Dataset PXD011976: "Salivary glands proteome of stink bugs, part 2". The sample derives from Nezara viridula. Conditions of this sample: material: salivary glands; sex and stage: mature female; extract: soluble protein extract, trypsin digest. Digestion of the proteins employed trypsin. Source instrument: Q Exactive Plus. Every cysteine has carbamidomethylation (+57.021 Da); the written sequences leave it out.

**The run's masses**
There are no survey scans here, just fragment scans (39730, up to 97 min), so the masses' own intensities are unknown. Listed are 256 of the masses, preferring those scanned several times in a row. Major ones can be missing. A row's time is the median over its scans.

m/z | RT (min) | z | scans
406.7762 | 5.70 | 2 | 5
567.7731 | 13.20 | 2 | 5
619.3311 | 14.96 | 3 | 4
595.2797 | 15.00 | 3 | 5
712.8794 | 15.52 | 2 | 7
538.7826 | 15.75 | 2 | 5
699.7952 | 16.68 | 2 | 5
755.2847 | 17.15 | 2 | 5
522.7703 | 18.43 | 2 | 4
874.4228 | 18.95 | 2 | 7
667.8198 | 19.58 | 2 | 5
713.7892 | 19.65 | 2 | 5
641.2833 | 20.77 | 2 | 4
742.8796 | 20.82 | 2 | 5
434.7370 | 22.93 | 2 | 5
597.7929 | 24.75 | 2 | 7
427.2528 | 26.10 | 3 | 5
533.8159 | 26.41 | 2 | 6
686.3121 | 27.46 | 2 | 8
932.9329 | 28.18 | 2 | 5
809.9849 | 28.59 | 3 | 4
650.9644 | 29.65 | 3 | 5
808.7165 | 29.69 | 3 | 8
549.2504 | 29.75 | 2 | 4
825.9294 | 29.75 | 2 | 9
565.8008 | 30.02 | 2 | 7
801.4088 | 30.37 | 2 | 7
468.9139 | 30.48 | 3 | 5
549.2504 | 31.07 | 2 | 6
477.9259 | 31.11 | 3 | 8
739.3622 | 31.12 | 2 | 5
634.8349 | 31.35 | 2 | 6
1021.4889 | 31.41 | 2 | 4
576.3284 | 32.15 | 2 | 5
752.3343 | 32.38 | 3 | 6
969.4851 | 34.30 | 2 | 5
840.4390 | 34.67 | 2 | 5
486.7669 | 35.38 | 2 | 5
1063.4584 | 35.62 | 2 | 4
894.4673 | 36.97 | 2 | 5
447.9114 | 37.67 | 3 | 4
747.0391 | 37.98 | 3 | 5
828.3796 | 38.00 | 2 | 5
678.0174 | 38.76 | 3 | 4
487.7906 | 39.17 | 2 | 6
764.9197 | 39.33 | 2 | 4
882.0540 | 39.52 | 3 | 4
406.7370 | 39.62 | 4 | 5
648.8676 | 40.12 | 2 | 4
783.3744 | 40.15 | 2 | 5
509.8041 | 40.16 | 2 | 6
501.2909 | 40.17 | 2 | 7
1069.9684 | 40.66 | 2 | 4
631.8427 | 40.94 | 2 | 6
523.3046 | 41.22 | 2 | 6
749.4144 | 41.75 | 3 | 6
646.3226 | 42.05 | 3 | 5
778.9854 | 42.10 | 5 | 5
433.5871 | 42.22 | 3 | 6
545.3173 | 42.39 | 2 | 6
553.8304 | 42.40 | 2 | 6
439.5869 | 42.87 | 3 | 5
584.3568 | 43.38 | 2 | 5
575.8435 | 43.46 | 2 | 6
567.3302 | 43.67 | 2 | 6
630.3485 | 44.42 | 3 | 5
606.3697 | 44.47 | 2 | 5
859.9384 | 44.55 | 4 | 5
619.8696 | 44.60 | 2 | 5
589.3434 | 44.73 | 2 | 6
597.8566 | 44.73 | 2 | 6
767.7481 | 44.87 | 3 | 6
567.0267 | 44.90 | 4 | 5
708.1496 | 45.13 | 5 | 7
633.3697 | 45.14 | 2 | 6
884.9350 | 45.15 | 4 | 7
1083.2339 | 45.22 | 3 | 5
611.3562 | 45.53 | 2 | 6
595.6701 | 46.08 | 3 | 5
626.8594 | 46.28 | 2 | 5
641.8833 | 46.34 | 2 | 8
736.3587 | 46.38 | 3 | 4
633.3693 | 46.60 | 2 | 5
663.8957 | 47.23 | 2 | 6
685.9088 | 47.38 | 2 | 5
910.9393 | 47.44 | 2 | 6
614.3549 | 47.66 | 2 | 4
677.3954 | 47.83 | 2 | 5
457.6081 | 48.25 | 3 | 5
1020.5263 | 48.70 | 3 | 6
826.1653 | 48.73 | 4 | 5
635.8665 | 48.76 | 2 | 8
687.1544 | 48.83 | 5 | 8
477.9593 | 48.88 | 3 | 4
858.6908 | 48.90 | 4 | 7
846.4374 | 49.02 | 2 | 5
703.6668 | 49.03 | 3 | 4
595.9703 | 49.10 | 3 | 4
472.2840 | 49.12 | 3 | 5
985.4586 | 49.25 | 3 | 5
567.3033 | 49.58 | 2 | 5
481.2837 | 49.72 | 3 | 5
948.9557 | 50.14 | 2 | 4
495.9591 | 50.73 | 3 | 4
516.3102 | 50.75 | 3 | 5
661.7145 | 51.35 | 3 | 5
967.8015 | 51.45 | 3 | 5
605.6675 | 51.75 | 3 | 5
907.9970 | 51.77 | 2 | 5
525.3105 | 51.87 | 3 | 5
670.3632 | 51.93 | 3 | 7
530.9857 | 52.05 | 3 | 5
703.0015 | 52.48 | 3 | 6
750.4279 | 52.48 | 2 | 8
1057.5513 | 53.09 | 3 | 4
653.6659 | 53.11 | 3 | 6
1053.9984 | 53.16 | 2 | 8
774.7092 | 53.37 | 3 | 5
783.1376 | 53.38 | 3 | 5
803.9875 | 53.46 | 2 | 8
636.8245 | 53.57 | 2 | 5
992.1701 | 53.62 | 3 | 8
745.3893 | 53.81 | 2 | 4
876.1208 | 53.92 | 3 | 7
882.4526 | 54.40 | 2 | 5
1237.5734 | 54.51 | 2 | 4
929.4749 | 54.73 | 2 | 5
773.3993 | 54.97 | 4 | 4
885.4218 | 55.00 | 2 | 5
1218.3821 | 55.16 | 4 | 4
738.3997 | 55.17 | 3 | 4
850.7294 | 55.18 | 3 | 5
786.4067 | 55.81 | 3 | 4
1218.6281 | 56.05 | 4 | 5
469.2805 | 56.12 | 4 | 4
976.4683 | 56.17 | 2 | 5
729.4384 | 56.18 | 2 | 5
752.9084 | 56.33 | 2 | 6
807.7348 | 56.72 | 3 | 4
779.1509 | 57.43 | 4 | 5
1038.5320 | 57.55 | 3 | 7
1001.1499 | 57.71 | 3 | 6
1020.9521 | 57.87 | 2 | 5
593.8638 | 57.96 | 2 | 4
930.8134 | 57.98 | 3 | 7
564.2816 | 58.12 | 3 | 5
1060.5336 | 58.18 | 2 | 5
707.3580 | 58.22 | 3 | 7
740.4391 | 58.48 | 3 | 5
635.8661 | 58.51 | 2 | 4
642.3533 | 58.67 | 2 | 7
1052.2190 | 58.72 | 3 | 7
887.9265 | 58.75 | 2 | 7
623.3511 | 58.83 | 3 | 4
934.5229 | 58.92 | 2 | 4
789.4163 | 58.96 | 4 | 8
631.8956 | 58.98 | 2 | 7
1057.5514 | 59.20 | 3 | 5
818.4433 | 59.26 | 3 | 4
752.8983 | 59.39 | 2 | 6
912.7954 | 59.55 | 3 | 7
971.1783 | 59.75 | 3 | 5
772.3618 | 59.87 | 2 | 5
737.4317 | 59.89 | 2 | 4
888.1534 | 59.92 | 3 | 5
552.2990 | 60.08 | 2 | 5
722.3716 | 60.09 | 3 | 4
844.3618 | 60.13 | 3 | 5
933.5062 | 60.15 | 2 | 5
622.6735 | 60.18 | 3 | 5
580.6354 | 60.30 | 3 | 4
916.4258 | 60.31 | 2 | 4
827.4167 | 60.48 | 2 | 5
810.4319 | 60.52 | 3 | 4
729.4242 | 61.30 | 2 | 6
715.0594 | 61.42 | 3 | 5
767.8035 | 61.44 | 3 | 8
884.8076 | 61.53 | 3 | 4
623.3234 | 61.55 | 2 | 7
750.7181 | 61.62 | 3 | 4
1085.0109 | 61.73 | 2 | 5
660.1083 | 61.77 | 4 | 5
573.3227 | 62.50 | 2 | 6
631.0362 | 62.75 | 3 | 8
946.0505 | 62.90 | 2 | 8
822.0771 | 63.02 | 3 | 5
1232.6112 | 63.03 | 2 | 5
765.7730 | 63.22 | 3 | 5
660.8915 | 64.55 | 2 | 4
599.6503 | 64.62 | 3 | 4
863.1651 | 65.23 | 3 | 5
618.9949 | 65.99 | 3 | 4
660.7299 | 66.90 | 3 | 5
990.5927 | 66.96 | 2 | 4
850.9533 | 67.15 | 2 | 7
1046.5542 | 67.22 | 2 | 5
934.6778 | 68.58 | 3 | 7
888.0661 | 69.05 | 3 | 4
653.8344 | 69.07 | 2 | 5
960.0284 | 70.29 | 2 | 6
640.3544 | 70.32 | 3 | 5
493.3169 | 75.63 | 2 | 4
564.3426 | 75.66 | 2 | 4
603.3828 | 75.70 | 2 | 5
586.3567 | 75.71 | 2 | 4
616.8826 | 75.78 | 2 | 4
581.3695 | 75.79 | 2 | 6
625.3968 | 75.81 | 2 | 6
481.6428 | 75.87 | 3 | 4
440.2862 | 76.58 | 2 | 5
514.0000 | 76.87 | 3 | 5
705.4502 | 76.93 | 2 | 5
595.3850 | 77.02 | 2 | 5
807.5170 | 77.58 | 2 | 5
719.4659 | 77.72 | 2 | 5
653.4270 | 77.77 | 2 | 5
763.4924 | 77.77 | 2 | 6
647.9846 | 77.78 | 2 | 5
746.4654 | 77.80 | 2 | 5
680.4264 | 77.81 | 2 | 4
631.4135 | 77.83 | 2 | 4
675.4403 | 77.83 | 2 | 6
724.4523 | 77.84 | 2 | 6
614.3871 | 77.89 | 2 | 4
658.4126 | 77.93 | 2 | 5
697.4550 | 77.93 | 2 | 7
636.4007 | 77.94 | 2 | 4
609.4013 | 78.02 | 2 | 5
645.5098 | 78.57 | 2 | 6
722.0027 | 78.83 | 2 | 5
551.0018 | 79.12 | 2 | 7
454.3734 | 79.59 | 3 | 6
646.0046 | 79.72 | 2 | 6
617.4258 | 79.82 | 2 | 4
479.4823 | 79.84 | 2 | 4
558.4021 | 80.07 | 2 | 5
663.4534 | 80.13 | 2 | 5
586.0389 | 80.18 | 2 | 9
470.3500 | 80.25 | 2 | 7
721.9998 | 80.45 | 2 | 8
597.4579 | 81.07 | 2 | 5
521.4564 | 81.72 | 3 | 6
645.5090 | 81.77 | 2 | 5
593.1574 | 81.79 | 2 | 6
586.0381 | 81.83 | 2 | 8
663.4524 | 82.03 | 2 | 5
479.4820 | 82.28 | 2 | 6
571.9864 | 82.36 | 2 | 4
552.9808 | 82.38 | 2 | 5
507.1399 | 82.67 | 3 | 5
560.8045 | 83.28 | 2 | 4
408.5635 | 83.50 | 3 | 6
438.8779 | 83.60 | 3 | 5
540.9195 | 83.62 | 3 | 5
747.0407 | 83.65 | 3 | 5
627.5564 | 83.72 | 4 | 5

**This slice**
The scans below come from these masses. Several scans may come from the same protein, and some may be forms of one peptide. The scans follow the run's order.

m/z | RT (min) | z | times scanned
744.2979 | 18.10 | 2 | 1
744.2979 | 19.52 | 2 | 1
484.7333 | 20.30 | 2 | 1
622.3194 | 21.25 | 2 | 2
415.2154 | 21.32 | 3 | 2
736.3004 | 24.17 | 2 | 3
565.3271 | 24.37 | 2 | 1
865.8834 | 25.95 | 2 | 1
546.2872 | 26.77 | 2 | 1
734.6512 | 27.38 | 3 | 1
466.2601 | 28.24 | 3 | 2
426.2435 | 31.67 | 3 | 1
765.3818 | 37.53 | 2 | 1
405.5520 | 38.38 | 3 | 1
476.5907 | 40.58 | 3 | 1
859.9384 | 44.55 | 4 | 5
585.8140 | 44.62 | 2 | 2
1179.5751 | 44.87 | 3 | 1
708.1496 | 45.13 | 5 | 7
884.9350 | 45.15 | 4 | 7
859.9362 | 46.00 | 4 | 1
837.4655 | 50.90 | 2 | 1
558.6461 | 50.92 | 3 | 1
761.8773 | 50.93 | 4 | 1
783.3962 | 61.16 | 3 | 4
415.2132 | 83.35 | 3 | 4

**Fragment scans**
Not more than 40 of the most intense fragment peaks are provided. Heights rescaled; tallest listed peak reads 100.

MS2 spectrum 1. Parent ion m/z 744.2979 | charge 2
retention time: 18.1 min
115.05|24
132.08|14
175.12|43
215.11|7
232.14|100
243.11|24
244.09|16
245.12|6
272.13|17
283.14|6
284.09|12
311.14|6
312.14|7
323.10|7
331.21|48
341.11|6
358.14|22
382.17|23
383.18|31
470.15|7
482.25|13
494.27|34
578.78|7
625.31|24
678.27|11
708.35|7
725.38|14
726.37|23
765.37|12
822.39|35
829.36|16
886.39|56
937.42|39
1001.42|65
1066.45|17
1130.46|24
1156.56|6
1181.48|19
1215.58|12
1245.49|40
Matches:
1. GGQDEDGGM[+15.9949]MYVGR (0.95)
From: Uncharacterized protein (NEZAVI_LOCUS11863, A0A9P0HK59)
Matched peaks: 232.14 [y2] | 1001.42 [y9] | 886.39 [y8] | 331.21 [y3] | 175.12 [y1] | 1245.49 [y11] | 937.42 [y9-CH4SO] | 822.39 [y8-CH4SO] | 494.27 [y4] | 1130.46 [y10] | 625.31 [y5] | 115.05 [b2] | 243.11 [b3] | 358.14 [b4] | 1066.45 [y10-CH4SO] | 829.36 [y7] | 244.09 [internal QD] | 765.37 [y7-CH4SO] | 678.27 [y12-H2O^2+] | 215.11 [a3] | 708.35 [y6-CH4SO] | 470.15 [b5-NH3] | 341.11 [b4-NH3]

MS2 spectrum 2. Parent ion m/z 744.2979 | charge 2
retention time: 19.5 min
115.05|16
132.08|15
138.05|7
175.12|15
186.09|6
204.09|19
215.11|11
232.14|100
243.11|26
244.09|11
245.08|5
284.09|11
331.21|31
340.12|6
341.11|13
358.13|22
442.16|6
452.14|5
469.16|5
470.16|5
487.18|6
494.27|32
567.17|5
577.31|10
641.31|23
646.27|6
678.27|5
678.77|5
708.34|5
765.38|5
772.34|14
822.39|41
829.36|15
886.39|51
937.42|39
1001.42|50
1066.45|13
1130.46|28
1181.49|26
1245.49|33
The same precursor as scan 1. A modification may sit on another residue here, which would move the fragments between the two sites. Shared peaks include scan 1's y2, y3, y4, y7, y8, y9, y10 and y11.
Matches:
1. GGQDEDGGMM[+15.9949]YVGR (0.95)
From: Uncharacterized protein (NEZAVI_LOCUS11863, A0A9P0HK59)
Matched peaks: 232.14 [y2] | 886.39 [y8] | 1001.42 [y9] | 822.39 [y8-CH4SO] | 937.42 [y9-CH4SO] | 1245.49 [y11] | 494.27 [y4] | 331.21 [y3] | 1130.46 [y10] | 1181.49 [y11-CH4SO] | 243.11 [b3] | 641.31 [y5] | 358.13 [b4] | 115.05 [b2] | 829.36 [y7] | 175.12 [y1] | 772.34 [y6] | 341.11 [b4-NH3] | 1066.45 [y10-CH4SO] | 215.11 [a3] | 244.09 [internal QD] | 577.31 [y5-CH4SO] | 487.18 [b5] | 186.09 [internal GQ] | 340.12 [b4-H2O] | 245.08 [internal DE] | 678.77 [y12-H2O^2+ iso1] | 678.27 [y12-H2O^2+] | 470.16 [b5-NH3] | 469.16 [b5-H2O]

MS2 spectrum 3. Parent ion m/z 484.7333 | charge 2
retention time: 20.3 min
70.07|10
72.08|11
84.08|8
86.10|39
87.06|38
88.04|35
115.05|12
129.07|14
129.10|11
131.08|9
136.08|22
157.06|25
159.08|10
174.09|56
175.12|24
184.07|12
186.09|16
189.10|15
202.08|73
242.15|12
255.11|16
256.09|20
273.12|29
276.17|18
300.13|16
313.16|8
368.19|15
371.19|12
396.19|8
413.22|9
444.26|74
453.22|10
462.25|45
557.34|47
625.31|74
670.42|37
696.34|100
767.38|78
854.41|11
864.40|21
Matches:
1. NSAAYWTR (0.99)
From: Lipase maturation factor (NEZAVI_LOCUS13914, A0A9P0HPM0)
Matched peaks: 696.34 [y5] | 767.38 [y6] | 625.31 [y4] | 202.08 [b2] | 174.09 [a2] | 462.25 [y3] | 87.06 [a1] | 273.12 [b3] | 175.12 [y1] | 136.08 [immonium Y] | 256.09 [b3-NH3] | 276.17 [y2] | 255.11 [b3-H2O] | 184.07 [b2-H2O] | 854.41 [y7] | 159.08 [internal SA] | 131.08 [internal SA-CO] | 313.16 [y4^2+]

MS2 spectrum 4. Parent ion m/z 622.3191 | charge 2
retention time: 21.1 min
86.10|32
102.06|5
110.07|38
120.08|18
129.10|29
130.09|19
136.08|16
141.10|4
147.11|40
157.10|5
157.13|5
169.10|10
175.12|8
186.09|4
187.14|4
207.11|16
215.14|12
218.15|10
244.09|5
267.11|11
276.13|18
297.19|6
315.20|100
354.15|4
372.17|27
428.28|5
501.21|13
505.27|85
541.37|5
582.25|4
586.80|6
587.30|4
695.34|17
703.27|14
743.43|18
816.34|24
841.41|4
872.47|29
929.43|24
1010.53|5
Matches:
1. AYHESDLLPAK (0.99)
From: Uncharacterized protein (NEZAVI_LOCUS11863, A0A9P0HK59)
Matched peaks: 315.20 [y3] | 505.27 [y9^2+] | 147.11 [y1] | 110.07 [immonium H] | 86.10 [immonium L/I] | 872.47 [y8] | 129.10 [y1-H2O] | 372.17 [b3] | 929.43 [b8] | 816.34 [b7] | 130.09 [y1-NH3] | 743.43 [y7] | 207.11 [a2] | 136.08 [immonium Y] | 703.27 [b6] | 501.21 [b4] | 267.11 [internal HE] | 169.10 [internal PA] | 218.15 [y2] | 586.80 [y10^2+] | 297.19 [y3-H2O] | 102.06 [immonium E] | 428.28 [y4] | 541.37 [y5] | 354.15 [b3-H2O] | 141.10 [internal PA-CO]

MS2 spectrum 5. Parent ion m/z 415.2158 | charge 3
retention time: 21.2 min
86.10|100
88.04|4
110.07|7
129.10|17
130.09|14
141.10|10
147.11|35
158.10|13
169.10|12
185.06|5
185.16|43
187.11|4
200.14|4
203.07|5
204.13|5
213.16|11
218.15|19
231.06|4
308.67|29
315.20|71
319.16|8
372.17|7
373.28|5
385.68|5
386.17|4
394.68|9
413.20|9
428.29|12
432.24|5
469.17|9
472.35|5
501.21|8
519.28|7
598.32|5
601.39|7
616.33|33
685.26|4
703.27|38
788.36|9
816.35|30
The same neutral mass as scan 4, at another charge and at about the same time. The peaks in common include scan 4's b3, b4, b6, b7, y1, y2, y3 and y4.
Matches:
1. AYHESDLLPAK (0.99)
From: Uncharacterized protein (NEZAVI_LOCUS11863, A0A9P0HK59)
Matched peaks: 86.10 [immonium L/I] | 315.20 [y3] | 703.27 [b6] | 147.11 [y1] | 816.35 [b7] | 218.15 [y2] | 129.10 [y1-H2O] | 130.09 [y1-NH3] | 158.10 [y3^2+] | 169.10 [internal PA] | 428.29 [y4] | 141.10 [internal PA-CO] | 469.17 [internal HESD] | 788.36 [a7] | 501.21 [b4] | 110.07 [immonium H] | 372.17 [b3] | 185.06 [internal SD-H2O] | 203.07 [internal SD] | 88.04 [immonium D] | 685.26 [b6-H2O] | 200.14 [y2-H2O]

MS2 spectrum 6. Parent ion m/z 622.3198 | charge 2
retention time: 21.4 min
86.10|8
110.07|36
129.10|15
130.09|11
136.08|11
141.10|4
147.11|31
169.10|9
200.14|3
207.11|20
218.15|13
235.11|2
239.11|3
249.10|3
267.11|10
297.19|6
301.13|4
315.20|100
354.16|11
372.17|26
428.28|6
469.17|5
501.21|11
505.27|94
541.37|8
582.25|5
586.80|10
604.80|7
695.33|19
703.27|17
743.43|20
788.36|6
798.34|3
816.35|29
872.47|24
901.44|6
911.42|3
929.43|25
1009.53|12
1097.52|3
Same neutral mass as scan 5, at another charge and at about the same time. The peaks in common include scan 5's b3, b4, b6, b7, y1, y2, y3 and y4.
Matches:
1. AYHESDLLPAK (0.99)
From: Uncharacterized protein (NEZAVI_LOCUS11863, A0A9P0HK59)
Matched peaks: 315.20 [y3] | 505.27 [y9^2+] | 110.07 [immonium H] | 147.11 [y1] | 816.35 [b7] | 372.17 [b3] | 929.43 [b8] | 872.47 [y8] | 743.43 [y7] | 207.11 [a2] | 703.27 [b6] | 129.10 [y1-H2O] | 218.15 [y2] | 1009.53 [y9] | 136.08 [immonium Y] | 130.09 [y1-NH3] | 501.21 [b4] | 354.16 [b3-H2O] | 586.80 [y10^2+] | 267.11 [internal HE] | 169.10 [internal PA] | 86.10 [immonium L/I] | 541.37 [y5] | 428.28 [y4] | 901.44 [a8] | 788.36 [a7] | 297.19 [y3-H2O] | 469.17 [internal HESD] | 301.13 [internal YH] | 141.10 [internal PA-CO] | 798.34 [b7-H2O] | 911.42 [b8-H2O] | 249.10 [internal HE-H2O] | 239.11 [internal HE-CO] | 1097.52 [b10] | 200.14 [y2-H2O] | 235.11 [b2]

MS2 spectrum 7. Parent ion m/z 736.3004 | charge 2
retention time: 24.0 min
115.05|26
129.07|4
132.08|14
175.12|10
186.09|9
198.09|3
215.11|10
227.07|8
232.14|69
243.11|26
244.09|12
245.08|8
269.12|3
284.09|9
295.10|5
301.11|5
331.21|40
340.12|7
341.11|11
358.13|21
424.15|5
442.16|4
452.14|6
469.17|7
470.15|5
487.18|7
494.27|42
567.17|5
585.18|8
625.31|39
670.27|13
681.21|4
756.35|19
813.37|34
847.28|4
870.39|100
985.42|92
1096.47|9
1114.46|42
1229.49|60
Against scan 1, the neutral mass is about 16.00 Da lighter. Recurring here: scan 1's b2, b3, b4, y1, y2, y3, y4 and y5. Shifted by that mass: that scan's y7 to 813.37, y8 to 870.39, y9 to 985.42, y10 to 1114.46, y11 to 1229.49.
Matches:
1. GGQDEDGGMMYVGR (0.99)
From: Uncharacterized protein (NEZAVI_LOCUS11863, A0A9P0HK59)
Matched peaks: 870.39 [y8] | 985.42 [y9] | 232.14 [y2] | 1229.49 [y11] | 494.27 [y4] | 1114.46 [y10] | 331.21 [y3] | 625.31 [y5] | 813.37 [y7] | 115.05 [b2] | 243.11 [b3] | 358.13 [b4] | 756.35 [y6] | 670.27 [y12-H2O^2+] | 244.09 [internal QD] | 341.11 [b4-NH3] | 175.12 [y1] | 215.11 [a3] | 186.09 [internal GQ] | 585.18 [b6-NH3] | 245.08 [internal DE] | 227.07 [internal DE-H2O] | 469.17 [b5-H2O] | 487.18 [b5] | 340.12 [b4-H2O] | 301.11 [internal GQD] | 470.15 [b5-NH3] | 847.28 [b9]

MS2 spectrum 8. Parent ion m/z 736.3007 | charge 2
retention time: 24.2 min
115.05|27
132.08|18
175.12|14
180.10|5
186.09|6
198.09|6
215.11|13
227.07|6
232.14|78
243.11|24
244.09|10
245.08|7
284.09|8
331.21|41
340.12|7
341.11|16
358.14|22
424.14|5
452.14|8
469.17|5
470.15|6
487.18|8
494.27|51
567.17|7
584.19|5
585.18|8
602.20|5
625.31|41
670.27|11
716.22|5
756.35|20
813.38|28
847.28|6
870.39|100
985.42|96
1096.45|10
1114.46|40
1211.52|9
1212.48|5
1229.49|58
Same precursor as scan 7 and at about the same time. Shared peaks include that scan's y4, y5, y6, y7, y8, y9, y10 and y11.
Matches:
1. GGQDEDGGMMYVGR (0.99)
From: Uncharacterized protein (NEZAVI_LOCUS11863, A0A9P0HK59)
Matched peaks: 870.39 [y8] | 985.42 [y9] | 232.14 [y2] | 1229.49 [y11] | 494.27 [y4] | 625.31 [y5] | 331.21 [y3] | 1114.46 [y10] | 813.38 [y7] | 115.05 [b2] | 243.11 [b3] | 358.14 [b4] | 756.35 [y6] | 341.11 [b4-NH3] | 175.12 [y1] | 215.11 [a3] | 670.27 [y12-H2O^2+] | 1096.45 [y10-H2O] | 244.09 [internal QD] | 585.18 [b6-NH3] | 487.18 [b5] | 245.08 [internal DE] | 340.12 [b4-H2O] | 186.09 [internal GQ] | 470.15 [b5-NH3] | 847.28 [b9] | 227.07 [internal DE-H2O] | 469.17 [b5-H2O] | 602.20 [b6] | 584.19 [b6-H2O]

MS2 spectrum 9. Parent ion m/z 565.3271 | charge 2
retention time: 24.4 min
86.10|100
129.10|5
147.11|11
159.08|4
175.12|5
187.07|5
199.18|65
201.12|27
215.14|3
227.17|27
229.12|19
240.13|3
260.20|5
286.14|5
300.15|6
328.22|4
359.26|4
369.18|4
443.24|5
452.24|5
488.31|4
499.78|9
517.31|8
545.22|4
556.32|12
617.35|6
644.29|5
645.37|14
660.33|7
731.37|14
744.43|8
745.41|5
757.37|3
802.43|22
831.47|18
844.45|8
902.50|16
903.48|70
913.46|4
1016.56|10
Matches:
1. ILTGQEEVLK (0.99)
From: Lipase maturation factor (NEZAVI_LOCUS13914, A0A9P0HPM0)
Matched peaks: 86.10 [immonium L/I] | 903.48 [y8] | 199.18 [a2] | 227.17 [b2] | 802.43 [y7] | 556.32 [p-H2O^2+] | 147.11 [y1] | 1016.56 [y9] | 499.78 [y9-H2O^2+] | 617.35 [y5] | 260.20 [y2] | 129.10 [y1-H2O] | 745.41 [y6] | 452.24 [y8^2+] | 443.24 [y8-H2O^2+] | 359.26 [y3] | 488.31 [y4] | 328.22 [b3] | 159.08 [internal TG] | 215.14 [internal LT]
Apparently also in the isolation window: DLASVQTLQR (2+), giving 175.12 [y1] | 229.12 [b2] | 300.15 [b3] | 517.31 [y4] | 645.37 [y5] | 744.43 [y6] | 831.47 [y7] | 902.50 [y8]

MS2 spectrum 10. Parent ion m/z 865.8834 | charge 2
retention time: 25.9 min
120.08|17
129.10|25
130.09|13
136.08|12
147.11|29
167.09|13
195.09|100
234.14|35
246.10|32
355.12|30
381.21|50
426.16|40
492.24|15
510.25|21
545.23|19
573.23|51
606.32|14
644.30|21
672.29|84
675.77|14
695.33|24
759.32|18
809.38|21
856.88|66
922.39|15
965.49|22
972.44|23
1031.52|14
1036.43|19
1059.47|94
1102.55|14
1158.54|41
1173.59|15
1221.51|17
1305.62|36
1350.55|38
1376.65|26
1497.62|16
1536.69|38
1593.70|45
Matches:
1. HGCAFVSYNGQEFSK (0.99)
From: Uncharacterized protein (NEZAVI_LOCUS11863, A0A9P0HK59)
Matched peaks: 195.09 [b2] | 1059.47 [y9] | 672.29 [b6] | 856.88 [p-H2O^2+] | 573.23 [b5] | 381.21 [y3] | 1593.70 [y14] | 1158.54 [y10] | 426.16 [b4] | 1350.55 [b12] | 1536.69 [y13] | 1305.62 [y11] | 234.14 [y2] | 355.12 [b3] | 147.11 [y1] | 1376.65 [y12] | 129.10 [y1-H2O] | 695.33 [y6] | 972.44 [y8] | 644.30 [y11-H2O^2+] | 809.38 [y7] | 510.25 [y4] | 1036.43 [b9] | 545.23 [a5] | 759.32 [b7] | 120.08 [immonium F] | 1221.51 [b11] | 1497.62 [b13] | 492.24 [y4-H2O] | 922.39 [b8] | 675.77 [b12^2+] | 130.09 [y1-NH3] | 167.09 [a2] | 136.08 [immonium Y]

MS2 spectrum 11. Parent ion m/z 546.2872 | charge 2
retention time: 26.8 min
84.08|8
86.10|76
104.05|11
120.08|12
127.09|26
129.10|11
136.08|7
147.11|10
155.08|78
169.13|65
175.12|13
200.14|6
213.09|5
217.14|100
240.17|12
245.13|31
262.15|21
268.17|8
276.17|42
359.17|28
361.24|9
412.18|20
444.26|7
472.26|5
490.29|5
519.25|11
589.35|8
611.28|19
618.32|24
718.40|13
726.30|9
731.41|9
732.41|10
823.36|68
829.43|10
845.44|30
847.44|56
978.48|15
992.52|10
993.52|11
Matches:
1. MLERSNVSR (0.30)
From: Alpha-2-macroglobulin (A2M, Q7SIH1, Bos taurus), a common contaminant, if the peptide is right
Matched peaks: 217.14 [a2] | 86.10 [immonium L/I] | 847.44 [y7] | 245.13 [b2] | 262.15 [y2] | 718.40 [y6] | 175.12 [y1] | 104.05 [immonium M] | 829.43 [y7-H2O] | 472.26 [y8-NH3^2+]

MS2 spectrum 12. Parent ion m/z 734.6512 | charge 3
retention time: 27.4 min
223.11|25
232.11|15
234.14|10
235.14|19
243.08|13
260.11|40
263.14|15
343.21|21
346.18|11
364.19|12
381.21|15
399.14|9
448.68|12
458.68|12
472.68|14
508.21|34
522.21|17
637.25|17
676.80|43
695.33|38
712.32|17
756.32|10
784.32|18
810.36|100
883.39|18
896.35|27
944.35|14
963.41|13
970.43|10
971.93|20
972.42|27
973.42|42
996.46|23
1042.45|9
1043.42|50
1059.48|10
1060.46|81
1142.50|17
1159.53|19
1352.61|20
Compared with scan 10, the neutral mass is about 471.18 Da heavier. The peaks in common include scan 10's y2, y3 and y6.
Matches:
1. VCPNHGCAFVSYN[+0.9840]GQEFSK (0.99)
From: Uncharacterized protein (NEZAVI_LOCUS11863, A0A9P0HK59)
Matched peaks: 810.36 [y7] | 1060.46 [y9] | 1043.42 [b9] | 973.42 [y8] | 260.11 [b2] | 695.33 [y6] | 972.42 [y17^2+ iso1] | 896.35 [b8] | 971.93 [y17^2+] | 1159.53 [y10] | 1142.50 [b10] | 522.21 [b9^2+] | 637.25 [internal PNHGCA] | 232.11 [a2] | 381.21 [y3] | 963.41 [y17-NH3^2+] | 364.19 [y3-NH3] | 448.68 [b8^2+] | 234.14 [y2] | 1042.45 [y9-H2O]

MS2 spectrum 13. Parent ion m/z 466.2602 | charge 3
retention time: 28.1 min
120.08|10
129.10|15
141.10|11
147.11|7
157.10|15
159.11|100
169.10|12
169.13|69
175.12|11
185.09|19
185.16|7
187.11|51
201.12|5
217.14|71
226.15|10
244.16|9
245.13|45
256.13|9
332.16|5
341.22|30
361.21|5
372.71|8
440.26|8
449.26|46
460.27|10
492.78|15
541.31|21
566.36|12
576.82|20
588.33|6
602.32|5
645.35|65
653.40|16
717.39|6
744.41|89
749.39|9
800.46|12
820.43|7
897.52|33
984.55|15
Matches:
1. LMAPSPFSPKPPK (0.99)
From: Lipase maturation factor (NEZAVI_LOCUS13914, A0A9P0HPM0)
Matched peaks: 217.14 [a2] | 449.26 [y8^2+] | 245.13 [b2] | 897.52 [y8] | 341.22 [y3] | 541.31 [y10^2+] | 576.82 [y11^2+] | 185.09 [internal PS] | 653.40 [y6] | 129.10 [y1-H2O] | 984.55 [y9] | 157.10 [internal PS-CO] | 492.78 [y9^2+] | 566.36 [y5] | 169.10 [internal AP] | 800.46 [y7] | 141.10 [internal AP-CO] | 226.15 [y2-H2O] | 120.08 [immonium F] | 256.13 [internal APS] | 244.16 [y2] | 440.26 [y8-H2O^2+] | 147.11 [y1] | 332.16 [internal SPF]

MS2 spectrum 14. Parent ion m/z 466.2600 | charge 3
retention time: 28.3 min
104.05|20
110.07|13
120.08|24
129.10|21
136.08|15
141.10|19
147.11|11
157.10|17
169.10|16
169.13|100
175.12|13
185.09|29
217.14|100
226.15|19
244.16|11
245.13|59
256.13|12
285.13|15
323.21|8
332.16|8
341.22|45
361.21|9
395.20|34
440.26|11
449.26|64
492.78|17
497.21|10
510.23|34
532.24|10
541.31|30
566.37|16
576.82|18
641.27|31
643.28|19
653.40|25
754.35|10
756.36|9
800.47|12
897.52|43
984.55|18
Same precursor as scan 13 and at about the same time. The peaks in common include that scan's y6, y7, y8, y8^2+, y9, y9^2+, y10^2+ and y11^2+.
Matches:
1. LMAPSPFSPKPPK (0.99)
From: Lipase maturation factor (NEZAVI_LOCUS13914, A0A9P0HPM0)
Matched peaks: 217.14 [a2] | 449.26 [y8^2+] | 245.13 [b2] | 341.22 [y3] | 897.52 [y8] | 541.31 [y10^2+] | 185.09 [internal PS] | 653.40 [y6] | 120.08 [immonium F] | 129.10 [y1-H2O] | 104.05 [immonium M] | 226.15 [y2-H2O] | 141.10 [internal AP-CO] | 984.55 [y9] | 576.82 [y11^2+] | 492.78 [y9^2+] | 157.10 [internal PS-CO] | 169.10 [internal AP] | 566.37 [y5] | 800.47 [y7] | 256.13 [internal APS] | 147.11 [y1] | 244.16 [y2] | 440.26 [y8-H2O^2+] | 361.21 [y10^3+] | 332.16 [internal SPF] | 323.21 [y3-H2O]

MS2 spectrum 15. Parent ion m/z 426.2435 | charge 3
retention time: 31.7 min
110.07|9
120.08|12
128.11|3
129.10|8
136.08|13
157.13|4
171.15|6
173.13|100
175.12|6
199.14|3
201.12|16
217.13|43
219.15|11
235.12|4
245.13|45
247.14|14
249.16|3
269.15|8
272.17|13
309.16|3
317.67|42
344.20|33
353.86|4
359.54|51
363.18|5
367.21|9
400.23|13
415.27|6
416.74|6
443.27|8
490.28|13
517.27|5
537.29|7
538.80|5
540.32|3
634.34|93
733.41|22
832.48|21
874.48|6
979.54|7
Matches:
1. SLPFVVPHQPR (0.99)
From: Lipase maturation factor (NEZAVI_LOCUS13914, A0A9P0HPM0)
Matched peaks: 173.13 [a2] | 634.34 [y5] | 359.54 [y9^3+] | 245.13 [internal PF] | 217.13 [internal PF-CO] | 317.67 [y5^2+] | 344.20 [internal PFV] | 733.41 [y6] | 832.48 [y7] | 201.12 [b2] | 247.14 [internal FV] | 400.23 [y3] | 490.28 [y8^2+] | 272.17 [y2] | 120.08 [immonium F] | 219.15 [internal FV-CO] | 110.07 [immonium H] | 367.21 [y6^2+] | 443.27 [internal PFVV] | 269.15 [y4^2+] | 537.29 [y4] | 979.54 [y8] | 175.12 [y1] | 416.74 [y7^2+] | 171.15 [internal VV-CO] | 538.80 [y9^2+] | 363.18 [internal PHQ] | 235.12 [internal PH] | 540.32 [internal PFVVP] | 199.14 [internal VV] | 309.16 [y5-NH3^2+]

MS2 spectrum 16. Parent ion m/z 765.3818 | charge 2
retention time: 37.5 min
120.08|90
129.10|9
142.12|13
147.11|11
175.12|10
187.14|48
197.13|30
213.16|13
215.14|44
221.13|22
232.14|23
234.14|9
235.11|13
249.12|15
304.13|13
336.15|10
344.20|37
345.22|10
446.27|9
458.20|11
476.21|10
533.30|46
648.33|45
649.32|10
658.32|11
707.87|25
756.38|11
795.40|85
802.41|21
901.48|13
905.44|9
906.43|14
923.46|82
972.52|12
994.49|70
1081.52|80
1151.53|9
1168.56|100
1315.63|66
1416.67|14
Matches:
1. ITFSSAQFDSTLGR (0.99)
From: Lipase maturation factor (NEZAVI_LOCUS13914, A0A9P0HPM0)
Matched peaks: 1168.56 [y11] | 120.08 [immonium F] | 795.40 [y7] | 923.46 [y8] | 1081.52 [y10] | 994.49 [y9] | 1315.63 [y12] | 187.14 [a2] | 533.30 [y5] | 648.33 [y6] | 215.14 [b2] | 344.20 [b3-H2O] | 197.13 [b2-H2O] | 232.14 [y2] | 221.13 [internal TF-CO] | 249.12 [internal TF] | 1416.67 [y13] | 906.43 [y8-NH3] | 235.11 [internal FS] | 756.38 [p-H2O^2+] | 658.32 [y12^2+] | 336.15 [internal TFS] | 175.12 [y1] | 345.22 [y3] | 1151.53 [y11-NH3] | 905.44 [y8-H2O] | 446.27 [y4]

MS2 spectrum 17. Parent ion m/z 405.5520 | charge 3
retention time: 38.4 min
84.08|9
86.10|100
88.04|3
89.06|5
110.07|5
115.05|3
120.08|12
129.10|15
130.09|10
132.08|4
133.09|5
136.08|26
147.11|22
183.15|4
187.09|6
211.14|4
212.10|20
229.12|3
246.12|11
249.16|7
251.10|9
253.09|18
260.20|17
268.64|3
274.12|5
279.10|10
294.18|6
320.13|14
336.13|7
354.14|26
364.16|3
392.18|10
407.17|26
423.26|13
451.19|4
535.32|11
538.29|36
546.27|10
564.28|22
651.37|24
Matches:
1. DHTPLLDYLK (0.99)
From: Lipase maturation factor (NEZAVI_LOCUS13914, A0A9P0HPM0)
Matched peaks: 86.10 [immonium L/I] | 538.29 [y4] | 354.14 [b3] | 136.08 [immonium Y] | 651.37 [y5] | 564.28 [b5] | 147.11 [y1] | 253.09 [b2] | 260.20 [y2] | 129.10 [y1-H2O] | 423.26 [y3] | 130.09 [y1-NH3] | 279.10 [internal DY] | 392.18 [internal LDY] | 546.27 [b5-H2O] | 251.10 [internal DY-CO] | 84.08 [immonium K-NH3] | 336.13 [b3-H2O] | 110.07 [immonium H] | 211.14 [internal PL] | 451.19 [b4] | 183.15 [internal PL-CO] | 229.12 [internal LD] | 88.04 [a1]

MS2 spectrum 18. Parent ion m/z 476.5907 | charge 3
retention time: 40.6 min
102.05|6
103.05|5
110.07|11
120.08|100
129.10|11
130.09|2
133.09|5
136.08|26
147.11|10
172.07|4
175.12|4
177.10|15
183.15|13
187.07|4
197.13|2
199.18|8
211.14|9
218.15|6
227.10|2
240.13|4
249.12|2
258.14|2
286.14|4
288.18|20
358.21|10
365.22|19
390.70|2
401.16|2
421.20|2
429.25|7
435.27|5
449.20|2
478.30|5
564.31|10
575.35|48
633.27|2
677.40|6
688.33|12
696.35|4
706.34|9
Matches:
1. EKVGEYFPIFAK (0.99)
From: Lipase maturation factor (NEZAVI_LOCUS13914, A0A9P0HPM0)
Matched peaks: 120.08 [immonium F] | 575.35 [y5] | 136.08 [immonium Y] | 288.18 [y5^2+] | 365.22 [y3] | 183.15 [internal PI-CO] | 688.33 [b6-H2O] | 129.10 [y1-H2O] | 147.11 [y1] | 358.21 [internal FPI] | 211.14 [internal PI] | 706.34 [b6] | 429.25 [internal PIFA] | 218.15 [y2] | 102.05 [a1] | 478.30 [y4] | 240.13 [b2-H2O] | 187.07 [internal GE] | 286.14 [internal VGE] | 258.14 [b2] | 449.20 [internal VGEY] | 130.09 [y1-NH3]

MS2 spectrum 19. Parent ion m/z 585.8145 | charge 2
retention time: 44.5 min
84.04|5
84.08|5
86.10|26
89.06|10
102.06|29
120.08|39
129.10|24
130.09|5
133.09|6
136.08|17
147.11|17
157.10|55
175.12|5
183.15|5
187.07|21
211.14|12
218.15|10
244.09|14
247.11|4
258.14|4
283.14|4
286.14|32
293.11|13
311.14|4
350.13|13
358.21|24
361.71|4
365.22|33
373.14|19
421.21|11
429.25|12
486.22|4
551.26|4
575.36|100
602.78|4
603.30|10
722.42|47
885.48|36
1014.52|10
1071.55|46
Against scan 18, this peptide measures about 257.14 Da lighter. Recurring here: scan 18's y1, y2, y3 and y5.
Matches:
1. VGEYFPIFAK (0.99)
From: Lipase maturation factor (NEZAVI_LOCUS13914, A0A9P0HPM0)
Matched peaks: 575.36 [y5] | 157.10 [b2] | 722.42 [y6] | 1071.55 [y9] | 120.08 [immonium F] | 885.48 [y7] | 365.22 [y3] | 286.14 [b3] | 102.06 [immonium E] | 86.10 [immonium L/I] | 358.21 [internal FPI] | 129.10 [a2] | 187.07 [internal GE] | 136.08 [immonium Y] | 147.11 [y1] | 293.11 [internal EY] | 350.13 [internal GEY] | 211.14 [internal PI] | 429.25 [internal PIFA] | 218.15 [y2] | 1014.52 [y8] | 84.08 [immonium K-NH3] | 183.15 [internal PI-CO] | 130.09 [y1-NH3] | 84.04 [immonium E-H2O] | 361.71 [y6^2+] | 258.14 [a3] | 311.14 [internal YF] | 283.14 [internal YF-CO]

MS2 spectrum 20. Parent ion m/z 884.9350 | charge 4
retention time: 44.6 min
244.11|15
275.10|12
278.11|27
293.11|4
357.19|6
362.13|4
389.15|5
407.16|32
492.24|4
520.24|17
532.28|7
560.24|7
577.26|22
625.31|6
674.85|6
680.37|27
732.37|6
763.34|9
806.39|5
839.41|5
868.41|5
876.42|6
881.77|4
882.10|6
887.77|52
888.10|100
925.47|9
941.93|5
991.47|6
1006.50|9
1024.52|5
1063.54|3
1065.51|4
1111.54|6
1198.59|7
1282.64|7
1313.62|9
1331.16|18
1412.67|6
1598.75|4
Matches:
1. [+42.0106]-SYNLGWIPPSHIIGSHHWVDSSGGMVPHEAVK (0.99)
From: Uncharacterized protein (NEZAVI_LOCUS11863, A0A9P0HK59)
Matched peaks: 888.10 [y25^3+ iso1] | 887.77 [y25^3+] | 407.16 [b3] | 680.37 [y6] | 278.11 [internal YN] | 577.26 [b5] | 1331.16 [y25^2+] | 520.24 [b4] | 244.11 [internal GW] | 275.10 [b2-H2O] | 763.34 [b6] | 925.47 [y26^3+] | 1006.50 [y28^3+] | 1313.62 [y13] | 560.24 [b5-NH3] | 1282.64 [y24^2+] | 1198.59 [y12] | 1111.54 [y11] | 1412.67 [y14] | 876.42 [b7] | 357.19 [internal LGW] | 1024.52 [y10] | 389.15 [b3-H2O] | 868.41 [y16^2+] | 1598.75 [y15] | 293.11 [b2] | 1065.51 [y20^2+] | 492.24 [a4]

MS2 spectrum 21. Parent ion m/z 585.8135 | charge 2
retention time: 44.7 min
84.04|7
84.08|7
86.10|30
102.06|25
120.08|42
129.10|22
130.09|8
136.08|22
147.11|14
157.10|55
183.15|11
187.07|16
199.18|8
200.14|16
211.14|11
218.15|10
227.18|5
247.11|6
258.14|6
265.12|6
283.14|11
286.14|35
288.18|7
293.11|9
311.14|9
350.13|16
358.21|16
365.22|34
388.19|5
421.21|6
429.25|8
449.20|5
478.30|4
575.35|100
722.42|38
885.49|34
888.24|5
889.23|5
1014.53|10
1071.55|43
Same precursor as scan 19 and at about the same time. Shared peaks include scan 19's y1, y2, y3, y5, y6, y7, y8 and y9.
Matches:
1. VGEYFPIFAK (0.99)
From: Lipase maturation factor (NEZAVI_LOCUS13914, A0A9P0HPM0)
Matched peaks: 575.35 [y5] | 157.10 [b2] | 1071.55 [y9] | 120.08 [immonium F] | 722.42 [y6] | 286.14 [b3] | 885.49 [y7] | 365.22 [y3] | 86.10 [immonium L/I] | 102.06 [immonium E] | 136.08 [immonium Y] | 129.10 [a2] | 200.14 [y2-H2O] | 187.07 [internal GE] | 350.13 [internal GEY] | 358.21 [internal FPI] | 147.11 [y1] | 211.14 [internal PI] | 183.15 [internal PI-CO] | 283.14 [internal YF-CO] | 218.15 [y2] | 1014.53 [y8] | 293.11 [internal EY] | 311.14 [internal YF] | 429.25 [internal PIFA] | 130.09 [y1-NH3] | 288.18 [y5^2+] | 84.04 [immonium E-H2O] | 84.08 [immonium K-NH3] | 265.12 [internal EY-CO] | 258.14 [a3] | 421.21 [a4] | 449.20 [b4] | 478.30 [y4]

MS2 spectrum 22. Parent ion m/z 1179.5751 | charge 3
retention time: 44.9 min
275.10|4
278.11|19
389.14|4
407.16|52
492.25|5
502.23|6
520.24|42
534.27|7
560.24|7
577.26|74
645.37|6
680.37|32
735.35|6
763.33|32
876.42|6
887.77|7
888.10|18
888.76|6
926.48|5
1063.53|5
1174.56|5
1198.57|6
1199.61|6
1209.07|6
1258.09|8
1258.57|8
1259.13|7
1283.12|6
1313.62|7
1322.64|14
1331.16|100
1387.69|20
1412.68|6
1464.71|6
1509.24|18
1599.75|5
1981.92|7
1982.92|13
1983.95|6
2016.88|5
The same neutral mass as scan 20, in a different charge state and at about the same time. Recurring here: scan 20's b5, b6, b7, y6, y12, y13, y14 and y25^2+.
Matches:
1. [+42.0106]-SYNLGWIPPSHIIGSHHWVDSSGGMVPHEAVK (0.90)
From: Uncharacterized protein (NEZAVI_LOCUS11863, A0A9P0HK59)
Matched peaks: 1331.16 [y25^2+] | 577.26 [b5] | 407.16 [b3] | 520.24 [b4] | 680.37 [y6] | 763.33 [b6] | 1387.69 [y26^2+] | 278.11 [internal YN] | 1509.24 [y28^2+] | 1322.64 [y25-NH3^2+] | 560.24 [b5-NH3] | 1313.62 [y13] | 534.27 [internal PHEAV] | 502.23 [b4-H2O] | 1198.57 [y12] | 645.37 [internal PPSHII] | 876.42 [b7] | 1412.68 [y14] | 492.25 [a4] | 275.10 [b2-H2O] | 389.14 [b3-H2O]

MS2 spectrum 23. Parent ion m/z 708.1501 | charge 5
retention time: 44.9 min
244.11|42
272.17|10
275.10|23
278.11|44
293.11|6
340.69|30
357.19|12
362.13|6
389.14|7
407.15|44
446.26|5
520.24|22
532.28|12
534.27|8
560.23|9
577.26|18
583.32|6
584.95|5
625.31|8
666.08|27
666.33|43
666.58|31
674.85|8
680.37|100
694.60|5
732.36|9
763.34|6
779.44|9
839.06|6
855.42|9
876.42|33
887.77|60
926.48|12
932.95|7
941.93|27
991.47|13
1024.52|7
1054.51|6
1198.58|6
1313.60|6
Same neutral mass as scan 20, at another charge and at about the same time. Recurring here: that scan's b5, b6, b7, y6, y10, y12, y13 and y25^3+.
Matches:
1. [+42.0106]-SYNLGWIPPSHIIGSHHWVDSSGGMVPHEAVK (0.90)
From: Uncharacterized protein (NEZAVI_LOCUS11863, A0A9P0HK59)
Matched peaks: 680.37 [y6] | 887.77 [y25^3+] | 278.11 [internal YN] | 407.15 [b3] | 244.11 [internal GW] | 876.42 [b7] | 340.69 [y6^2+] | 275.10 [b2-H2O] | 520.24 [b4] | 577.26 [b5] | 357.19 [internal LGW] | 855.42 [y24^3+] | 560.23 [b5-NH3] | 779.44 [y7] | 534.27 [internal PHEAV] | 389.14 [b3-H2O] | 1024.52 [y10] | 583.32 [y5] | 1198.58 [y12] | 1054.51 [b18-NH3^2+] | 293.11 [b2] | 763.34 [b6] | 1313.60 [y13] | 446.26 [y4]

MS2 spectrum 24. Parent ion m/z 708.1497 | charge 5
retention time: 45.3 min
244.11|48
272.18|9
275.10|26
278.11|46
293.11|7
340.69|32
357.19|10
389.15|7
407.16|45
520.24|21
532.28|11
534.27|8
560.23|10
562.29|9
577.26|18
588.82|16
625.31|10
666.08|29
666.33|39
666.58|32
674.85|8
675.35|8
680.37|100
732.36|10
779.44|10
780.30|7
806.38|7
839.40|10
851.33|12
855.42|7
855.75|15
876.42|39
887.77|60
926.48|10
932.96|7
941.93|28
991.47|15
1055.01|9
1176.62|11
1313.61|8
Same neutral mass as scan 20, at another charge. The peaks in common include that scan's b2, b3, b4, b5, b7, y6, y13 and y25^3+.
Matches:
1. [+42.0106]-SYNLGWIPPSHIIGSHHWVDSSGGMVPHEAVK (0.90)
From: Uncharacterized protein (NEZAVI_LOCUS11863, A0A9P0HK59)
Matched peaks: 680.37 [y6] | 887.77 [y25^3+] | 244.11 [internal GW] | 278.11 [internal YN] | 407.16 [b3] | 876.42 [b7] | 340.69 [y6^2+] | 275.10 [b2-H2O] | 520.24 [b4] | 577.26 [b5] | 855.75 [y24^3+ iso1] | 779.44 [y7] | 357.19 [internal LGW] | 560.23 [b5-NH3] | 534.27 [internal PHEAV] | 1313.61 [y13] | 855.42 [y24^3+] | 293.11 [b2] | 389.15 [b3-H2O]

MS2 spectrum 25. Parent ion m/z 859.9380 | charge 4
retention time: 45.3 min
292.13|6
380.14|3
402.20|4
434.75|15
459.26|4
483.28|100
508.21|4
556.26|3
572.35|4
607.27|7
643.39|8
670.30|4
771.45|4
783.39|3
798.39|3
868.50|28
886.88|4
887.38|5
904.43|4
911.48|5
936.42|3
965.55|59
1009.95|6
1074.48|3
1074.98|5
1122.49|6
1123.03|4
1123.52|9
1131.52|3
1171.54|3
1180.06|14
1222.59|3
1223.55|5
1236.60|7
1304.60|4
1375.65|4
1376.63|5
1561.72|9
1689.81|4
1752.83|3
Matches:
1. SEYQVLCSSHIAWKPTELDNIPPQAIQVGR (0.99)
From: Uncharacterized protein (NEZAVI_LOCUS11863, A0A9P0HK59)
Matched peaks: 483.28 [y9^2+] | 965.55 [y9] | 868.50 [y8] | 434.75 [y8^2+] | 1180.06 [b20^2+] | 1561.72 [b13] | 1123.52 [b19^2+ iso1] | 643.39 [y6] | 607.27 [b5] | 1236.60 [b21^2+] | 292.13 [internal YQ] | 1375.65 [b12] | 670.30 [internal PTELDN] | 508.21 [b4] | 1689.81 [b14] | 771.45 [y7] | 572.35 [y5] | 1304.60 [b11] | 1123.03 [b19^2+] | 380.14 [b3] | 1171.54 [b20-NH3^2+] | 556.26 [internal PTELD]

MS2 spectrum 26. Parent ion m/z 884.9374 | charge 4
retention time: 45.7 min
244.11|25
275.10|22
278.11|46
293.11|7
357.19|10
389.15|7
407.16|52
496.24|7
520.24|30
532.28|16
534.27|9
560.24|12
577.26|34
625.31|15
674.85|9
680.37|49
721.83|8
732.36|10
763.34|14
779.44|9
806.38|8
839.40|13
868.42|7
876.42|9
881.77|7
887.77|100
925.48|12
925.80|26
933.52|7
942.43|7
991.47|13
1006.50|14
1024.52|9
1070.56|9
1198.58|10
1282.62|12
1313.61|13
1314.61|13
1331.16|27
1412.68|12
Same neutral mass as scan 23, in a different charge state. The peaks in common include scan 23's b6, b7, y6, y7, y10, y12, y13 and y25^3+.
Matches:
1. [+42.0106]-SYNLGWIPPSHIIGSHHWVDSSGGMVPHEAVK (0.90)
From: Uncharacterized protein (NEZAVI_LOCUS11863, A0A9P0HK59)
Matched peaks: 887.77 [y25^3+] | 407.16 [b3] | 680.37 [y6] | 278.11 [internal YN] | 577.26 [b5] | 520.24 [b4] | 1331.16 [y25^2+] | 244.11 [internal GW] | 275.10 [b2-H2O] | 763.34 [b6] | 1006.50 [y28^3+] | 1314.61 [y13 iso1] | 1313.61 [y13] | 1282.62 [y24^2+] | 560.24 [b5-NH3] | 1412.68 [y14] | 1198.58 [y12] | 357.19 [internal LGW] | 534.27 [internal PHEAV] | 779.44 [y7] | 876.42 [b7] | 1024.52 [y10] | 389.15 [b3-H2O] | 293.11 [b2] | 868.42 [y16^2+]

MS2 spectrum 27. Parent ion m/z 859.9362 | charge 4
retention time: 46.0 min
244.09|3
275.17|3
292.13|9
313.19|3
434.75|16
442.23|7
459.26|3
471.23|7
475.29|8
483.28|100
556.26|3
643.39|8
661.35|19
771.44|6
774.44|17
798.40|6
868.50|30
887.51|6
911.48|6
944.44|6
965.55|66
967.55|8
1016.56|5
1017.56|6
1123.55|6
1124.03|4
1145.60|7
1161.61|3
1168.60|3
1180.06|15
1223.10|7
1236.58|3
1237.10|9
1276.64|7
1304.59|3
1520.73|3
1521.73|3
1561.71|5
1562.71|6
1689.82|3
Same precursor as scan 25. The peaks in common include scan 25's b20^2+, b21^2+, y6, y7, y8, y8^2+, y9 and y9^2+.
Matches:
1. SEYQVLCSSHIAWKPTELDNIPPQAIQVGR (0.90)
From: Uncharacterized protein (NEZAVI_LOCUS11863, A0A9P0HK59)
Matched peaks: 483.28 [y9^2+] | 965.55 [y9] | 868.50 [y8] | 434.75 [y8^2+] | 1180.06 [b20^2+] | 292.13 [internal YQ] | 643.39 [y6] | 771.44 [y7] | 1562.71 [b13 iso1] | 1561.71 [b13] | 1236.58 [b21^2+] | 556.26 [internal PTELD] | 1689.82 [b14] | 313.19 [internal QAI] | 459.26 [y4] | 1304.59 [b11]

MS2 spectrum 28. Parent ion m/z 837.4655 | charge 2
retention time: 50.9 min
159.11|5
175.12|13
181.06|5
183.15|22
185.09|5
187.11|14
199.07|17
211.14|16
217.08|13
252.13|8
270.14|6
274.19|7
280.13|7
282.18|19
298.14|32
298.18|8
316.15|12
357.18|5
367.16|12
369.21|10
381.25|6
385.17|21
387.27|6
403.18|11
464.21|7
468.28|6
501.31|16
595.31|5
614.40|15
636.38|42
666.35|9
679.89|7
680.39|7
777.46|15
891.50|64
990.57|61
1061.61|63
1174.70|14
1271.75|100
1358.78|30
Matches:
1. ESVSPLAVNYLNLVR (0.99)
From: Lipase maturation factor (NEZAVI_LOCUS13914, A0A9P0HPM0)
Matched peaks: 1271.75 [y11] | 891.50 [y7] | 1061.61 [y9] | 990.57 [y8] | 636.38 [y11^2+] | 298.14 [b3-H2O] | 1358.78 [y12] | 183.15 [internal PL-CO] | 385.17 [b4-H2O] | 282.18 [internal PLA] | 199.07 [b2-H2O] | 501.31 [y4] | 211.14 [internal PL] | 777.46 [y6] | 614.40 [y5] | 1174.70 [y10] | 187.11 [internal SV] | 217.08 [b2] | 175.12 [y1] | 316.15 [b3] | 403.18 [b4] | 369.21 [internal SPLA] | 666.35 [b7-H2O] | 298.18 [internal SPL] | 680.39 [y12^2+ iso1] | 274.19 [y2] | 679.89 [y12^2+] | 387.27 [y3] | 381.25 [internal PLAV] | 159.11 [internal SV-CO] | 185.09 [internal SP] | 595.31 [b6-H2O]

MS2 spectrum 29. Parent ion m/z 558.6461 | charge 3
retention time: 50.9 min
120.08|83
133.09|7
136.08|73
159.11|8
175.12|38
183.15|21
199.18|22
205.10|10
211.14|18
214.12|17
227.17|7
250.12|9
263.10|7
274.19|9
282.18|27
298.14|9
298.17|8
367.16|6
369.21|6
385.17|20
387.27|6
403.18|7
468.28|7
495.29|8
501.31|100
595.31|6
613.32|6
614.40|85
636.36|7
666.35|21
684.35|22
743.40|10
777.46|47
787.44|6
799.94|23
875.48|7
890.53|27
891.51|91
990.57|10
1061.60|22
Same neutral mass as scan 28, in a different charge state and at about the same time. Recurring here: scan 28's y2, y3, y4, y5, y6, y7, y8 and y9.
Matches:
1. ESVSPLAVNYLNLVR (0.99)
From: Lipase maturation factor (NEZAVI_LOCUS13914, A0A9P0HPM0)
Matched peaks: 501.31 [y4] | 891.51 [y7] | 614.40 [y5] | 136.08 [immonium Y] | 777.46 [y6] | 175.12 [y1] | 282.18 [internal PLA] | 1061.60 [y9] | 684.35 [b7] | 666.35 [b7-H2O] | 183.15 [internal PL-CO] | 385.17 [b4-H2O] | 211.14 [internal PL] | 214.12 [internal VN] | 990.57 [y8] | 274.19 [y2] | 298.14 [b3-H2O] | 495.29 [internal PLAVN] | 298.17 [internal SPL] | 403.18 [b4] | 595.31 [b6-H2O] | 613.32 [b6] | 387.27 [y3] | 369.21 [internal SPLA]

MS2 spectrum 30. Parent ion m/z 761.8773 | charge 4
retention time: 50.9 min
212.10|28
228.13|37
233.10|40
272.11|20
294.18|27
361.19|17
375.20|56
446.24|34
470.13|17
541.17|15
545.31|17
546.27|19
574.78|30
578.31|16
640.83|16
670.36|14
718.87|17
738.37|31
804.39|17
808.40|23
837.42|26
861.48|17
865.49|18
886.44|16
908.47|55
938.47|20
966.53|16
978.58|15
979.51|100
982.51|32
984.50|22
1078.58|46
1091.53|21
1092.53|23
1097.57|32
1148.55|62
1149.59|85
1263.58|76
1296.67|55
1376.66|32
Matches:
1. MTGVGGRPEVIIEGSNALDGPWTEFHFK (0.90)
From: Lipase maturation factor (NEZAVI_LOCUS13914, A0A9P0HPM0)
Matched peaks: 1263.58 [y10] | 1148.55 [y9] | 233.10 [b2] | 1376.66 [y11] | 1097.57 [b11] | 738.37 [b8-H2O] | 574.78 [y9^2+] | 294.18 [y2] | 808.40 [y6] | 1092.53 [y8 iso1] | 984.50 [b10] | 1091.53 [y8] | 272.11 [b3-H2O] | 546.27 [y8^2+] | 578.31 [y4] | 670.36 [b13^2+]
Apparently also in the isolation window: NLFAVAAVTDVEFK (2+), giving 228.13 [b2] | 375.20 [b3] | 446.24 [b4] | 545.31 [b5] | 908.47 [y8] | 979.51 [y9] | 1078.58 [y10] | 1296.67 [y12]

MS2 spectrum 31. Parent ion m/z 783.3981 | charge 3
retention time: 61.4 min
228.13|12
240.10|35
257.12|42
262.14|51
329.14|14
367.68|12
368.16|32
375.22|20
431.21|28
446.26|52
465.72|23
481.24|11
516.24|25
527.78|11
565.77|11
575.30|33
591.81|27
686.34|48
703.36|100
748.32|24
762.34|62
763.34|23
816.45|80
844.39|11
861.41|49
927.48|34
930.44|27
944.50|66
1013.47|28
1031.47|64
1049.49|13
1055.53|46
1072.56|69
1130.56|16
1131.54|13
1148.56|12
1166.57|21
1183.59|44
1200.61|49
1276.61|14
Matches: none found

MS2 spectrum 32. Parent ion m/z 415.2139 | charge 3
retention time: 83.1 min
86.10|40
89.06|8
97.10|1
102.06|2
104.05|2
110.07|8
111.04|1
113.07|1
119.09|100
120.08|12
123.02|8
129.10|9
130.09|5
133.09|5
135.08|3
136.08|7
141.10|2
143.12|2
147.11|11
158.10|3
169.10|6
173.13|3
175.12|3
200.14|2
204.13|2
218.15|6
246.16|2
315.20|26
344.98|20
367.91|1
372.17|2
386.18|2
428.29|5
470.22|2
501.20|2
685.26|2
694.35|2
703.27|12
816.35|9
The same neutral mass as scan 4, at another charge, but 62 min later. Shared peaks include that scan's b3, b4, b6, b7, y1, y2, y3 and y4.
Matches:
1. AYHESDLLPAK (0.99)
From: Uncharacterized protein (NEZAVI_LOCUS11863, A0A9P0HK59)
Matched peaks: 86.10 [immonium L/I] | 315.20 [y3] | 703.27 [b6] | 147.11 [y1] | 129.10 [y1-H2O] | 816.35 [b7] | 110.07 [immonium H] | 136.08 [immonium Y] | 218.15 [y2] | 169.10 [internal PA] | 130.09 [y1-NH3] | 428.29 [y4] | 158.10 [y3^2+] | 141.10 [internal PA-CO] | 200.14 [y2-H2O] | 501.20 [b4] | 102.06 [immonium E] | 685.26 [b6-H2O] | 372.17 [b3]

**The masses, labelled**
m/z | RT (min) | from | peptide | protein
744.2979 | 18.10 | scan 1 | GGQDEDGGM[+15.9949]MYVGR | Uncharacterized protein (A0A9P0HK59)
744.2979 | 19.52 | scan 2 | GGQDEDGGMM[+15.9949]YVGR | Uncharacterized protein (A0A9P0HK59)
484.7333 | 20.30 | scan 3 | NSAAYWTR | Lipase maturation factor (A0A9P0HPM0)
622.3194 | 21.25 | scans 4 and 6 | AYHESDLLPAK | Uncharacterized protein (A0A9P0HK59)
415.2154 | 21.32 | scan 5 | AYHESDLLPAK | Uncharacterized protein (A0A9P0HK59)
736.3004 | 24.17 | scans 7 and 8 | GGQDEDGGMMYVGR | Uncharacterized protein (A0A9P0HK59)
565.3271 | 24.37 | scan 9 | ILTGQEEVLK | Lipase maturation factor (A0A9P0HPM0)
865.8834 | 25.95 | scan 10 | HGCAFVSYNGQEFSK | Uncharacterized protein (A0A9P0HK59)
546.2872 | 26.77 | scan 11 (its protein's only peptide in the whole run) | MLERSNVSR (only a guess) | A2M of Bos taurus, a contaminant, if the peptide is right (rests on one peptide)
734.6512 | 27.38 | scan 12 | VCPNHGCAFVSYN[+0.9840]GQEFSK | Uncharacterized protein (A0A9P0HK59)
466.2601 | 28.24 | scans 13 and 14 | LMAPSPFSPKPPK | Lipase maturation factor (A0A9P0HPM0)
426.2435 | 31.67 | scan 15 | SLPFVVPHQPR | Lipase maturation factor (A0A9P0HPM0)
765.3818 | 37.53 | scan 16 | ITFSSAQFDSTLGR | Lipase maturation factor (A0A9P0HPM0)
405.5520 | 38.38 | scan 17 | DHTPLLDYLK | Lipase maturation factor (A0A9P0HPM0)
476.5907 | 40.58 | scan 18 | EKVGEYFPIFAK | Lipase maturation factor (A0A9P0HPM0)
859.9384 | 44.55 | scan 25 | SEYQVLCSSHIAWKPTELDNIPPQAIQVGR | Uncharacterized protein (A0A9P0HK59)
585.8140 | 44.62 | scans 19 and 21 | VGEYFPIFAK | Lipase maturation factor (A0A9P0HPM0)
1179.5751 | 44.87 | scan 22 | [+42.0106]-SYNLGWIPPSHIIGSHHWVDSSGGMVPHEAVK | Uncharacterized protein (A0A9P0HK59)
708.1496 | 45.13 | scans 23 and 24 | [+42.0106]-SYNLGWIPPSHIIGSHHWVDSSGGMVPHEAVK | Uncharacterized protein (A0A9P0HK59)
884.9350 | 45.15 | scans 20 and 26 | [+42.0106]-SYNLGWIPPSHIIGSHHWVDSSGGMVPHEAVK | Uncharacterized protein (A0A9P0HK59)
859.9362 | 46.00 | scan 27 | SEYQVLCSSHIAWKPTELDNIPPQAIQVGR | Uncharacterized protein (A0A9P0HK59)
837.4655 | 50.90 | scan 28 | ESVSPLAVNYLNLVR | Lipase maturation factor (A0A9P0HPM0)
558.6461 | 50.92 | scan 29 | ESVSPLAVNYLNLVR | Lipase maturation factor (A0A9P0HPM0)
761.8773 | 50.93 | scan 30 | MTGVGGRPEVIIEGSNALDGPWTEFHFK | Lipase maturation factor (A0A9P0HPM0)
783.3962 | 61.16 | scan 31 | unlabelled | -
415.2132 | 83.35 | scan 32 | AYHESDLLPAK | Uncharacterized protein (A0A9P0HK59)

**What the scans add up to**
- Scans 1, 2, 4, 5, 6, 7, 8, 10, 12, 20, 22, 23, 24, 25, 26, 27 and 32: 6 peptides of Uncharacterized protein (NEZAVI_LOCUS11863, A0A9P0HK59). These scans cover residues 2-107 of its 157 residues.
- Scans 3, 9, 13, 14, 15, 16, 17, 18, 19, 21, 28, 29 and 30: 10 peptides of Lipase maturation factor (NEZAVI_LOCUS13914, A0A9P0HPM0). These scans cover residues 336-349, 446-473, 482-492, 518-540, 558-587 and 599-613 of its 667 residues.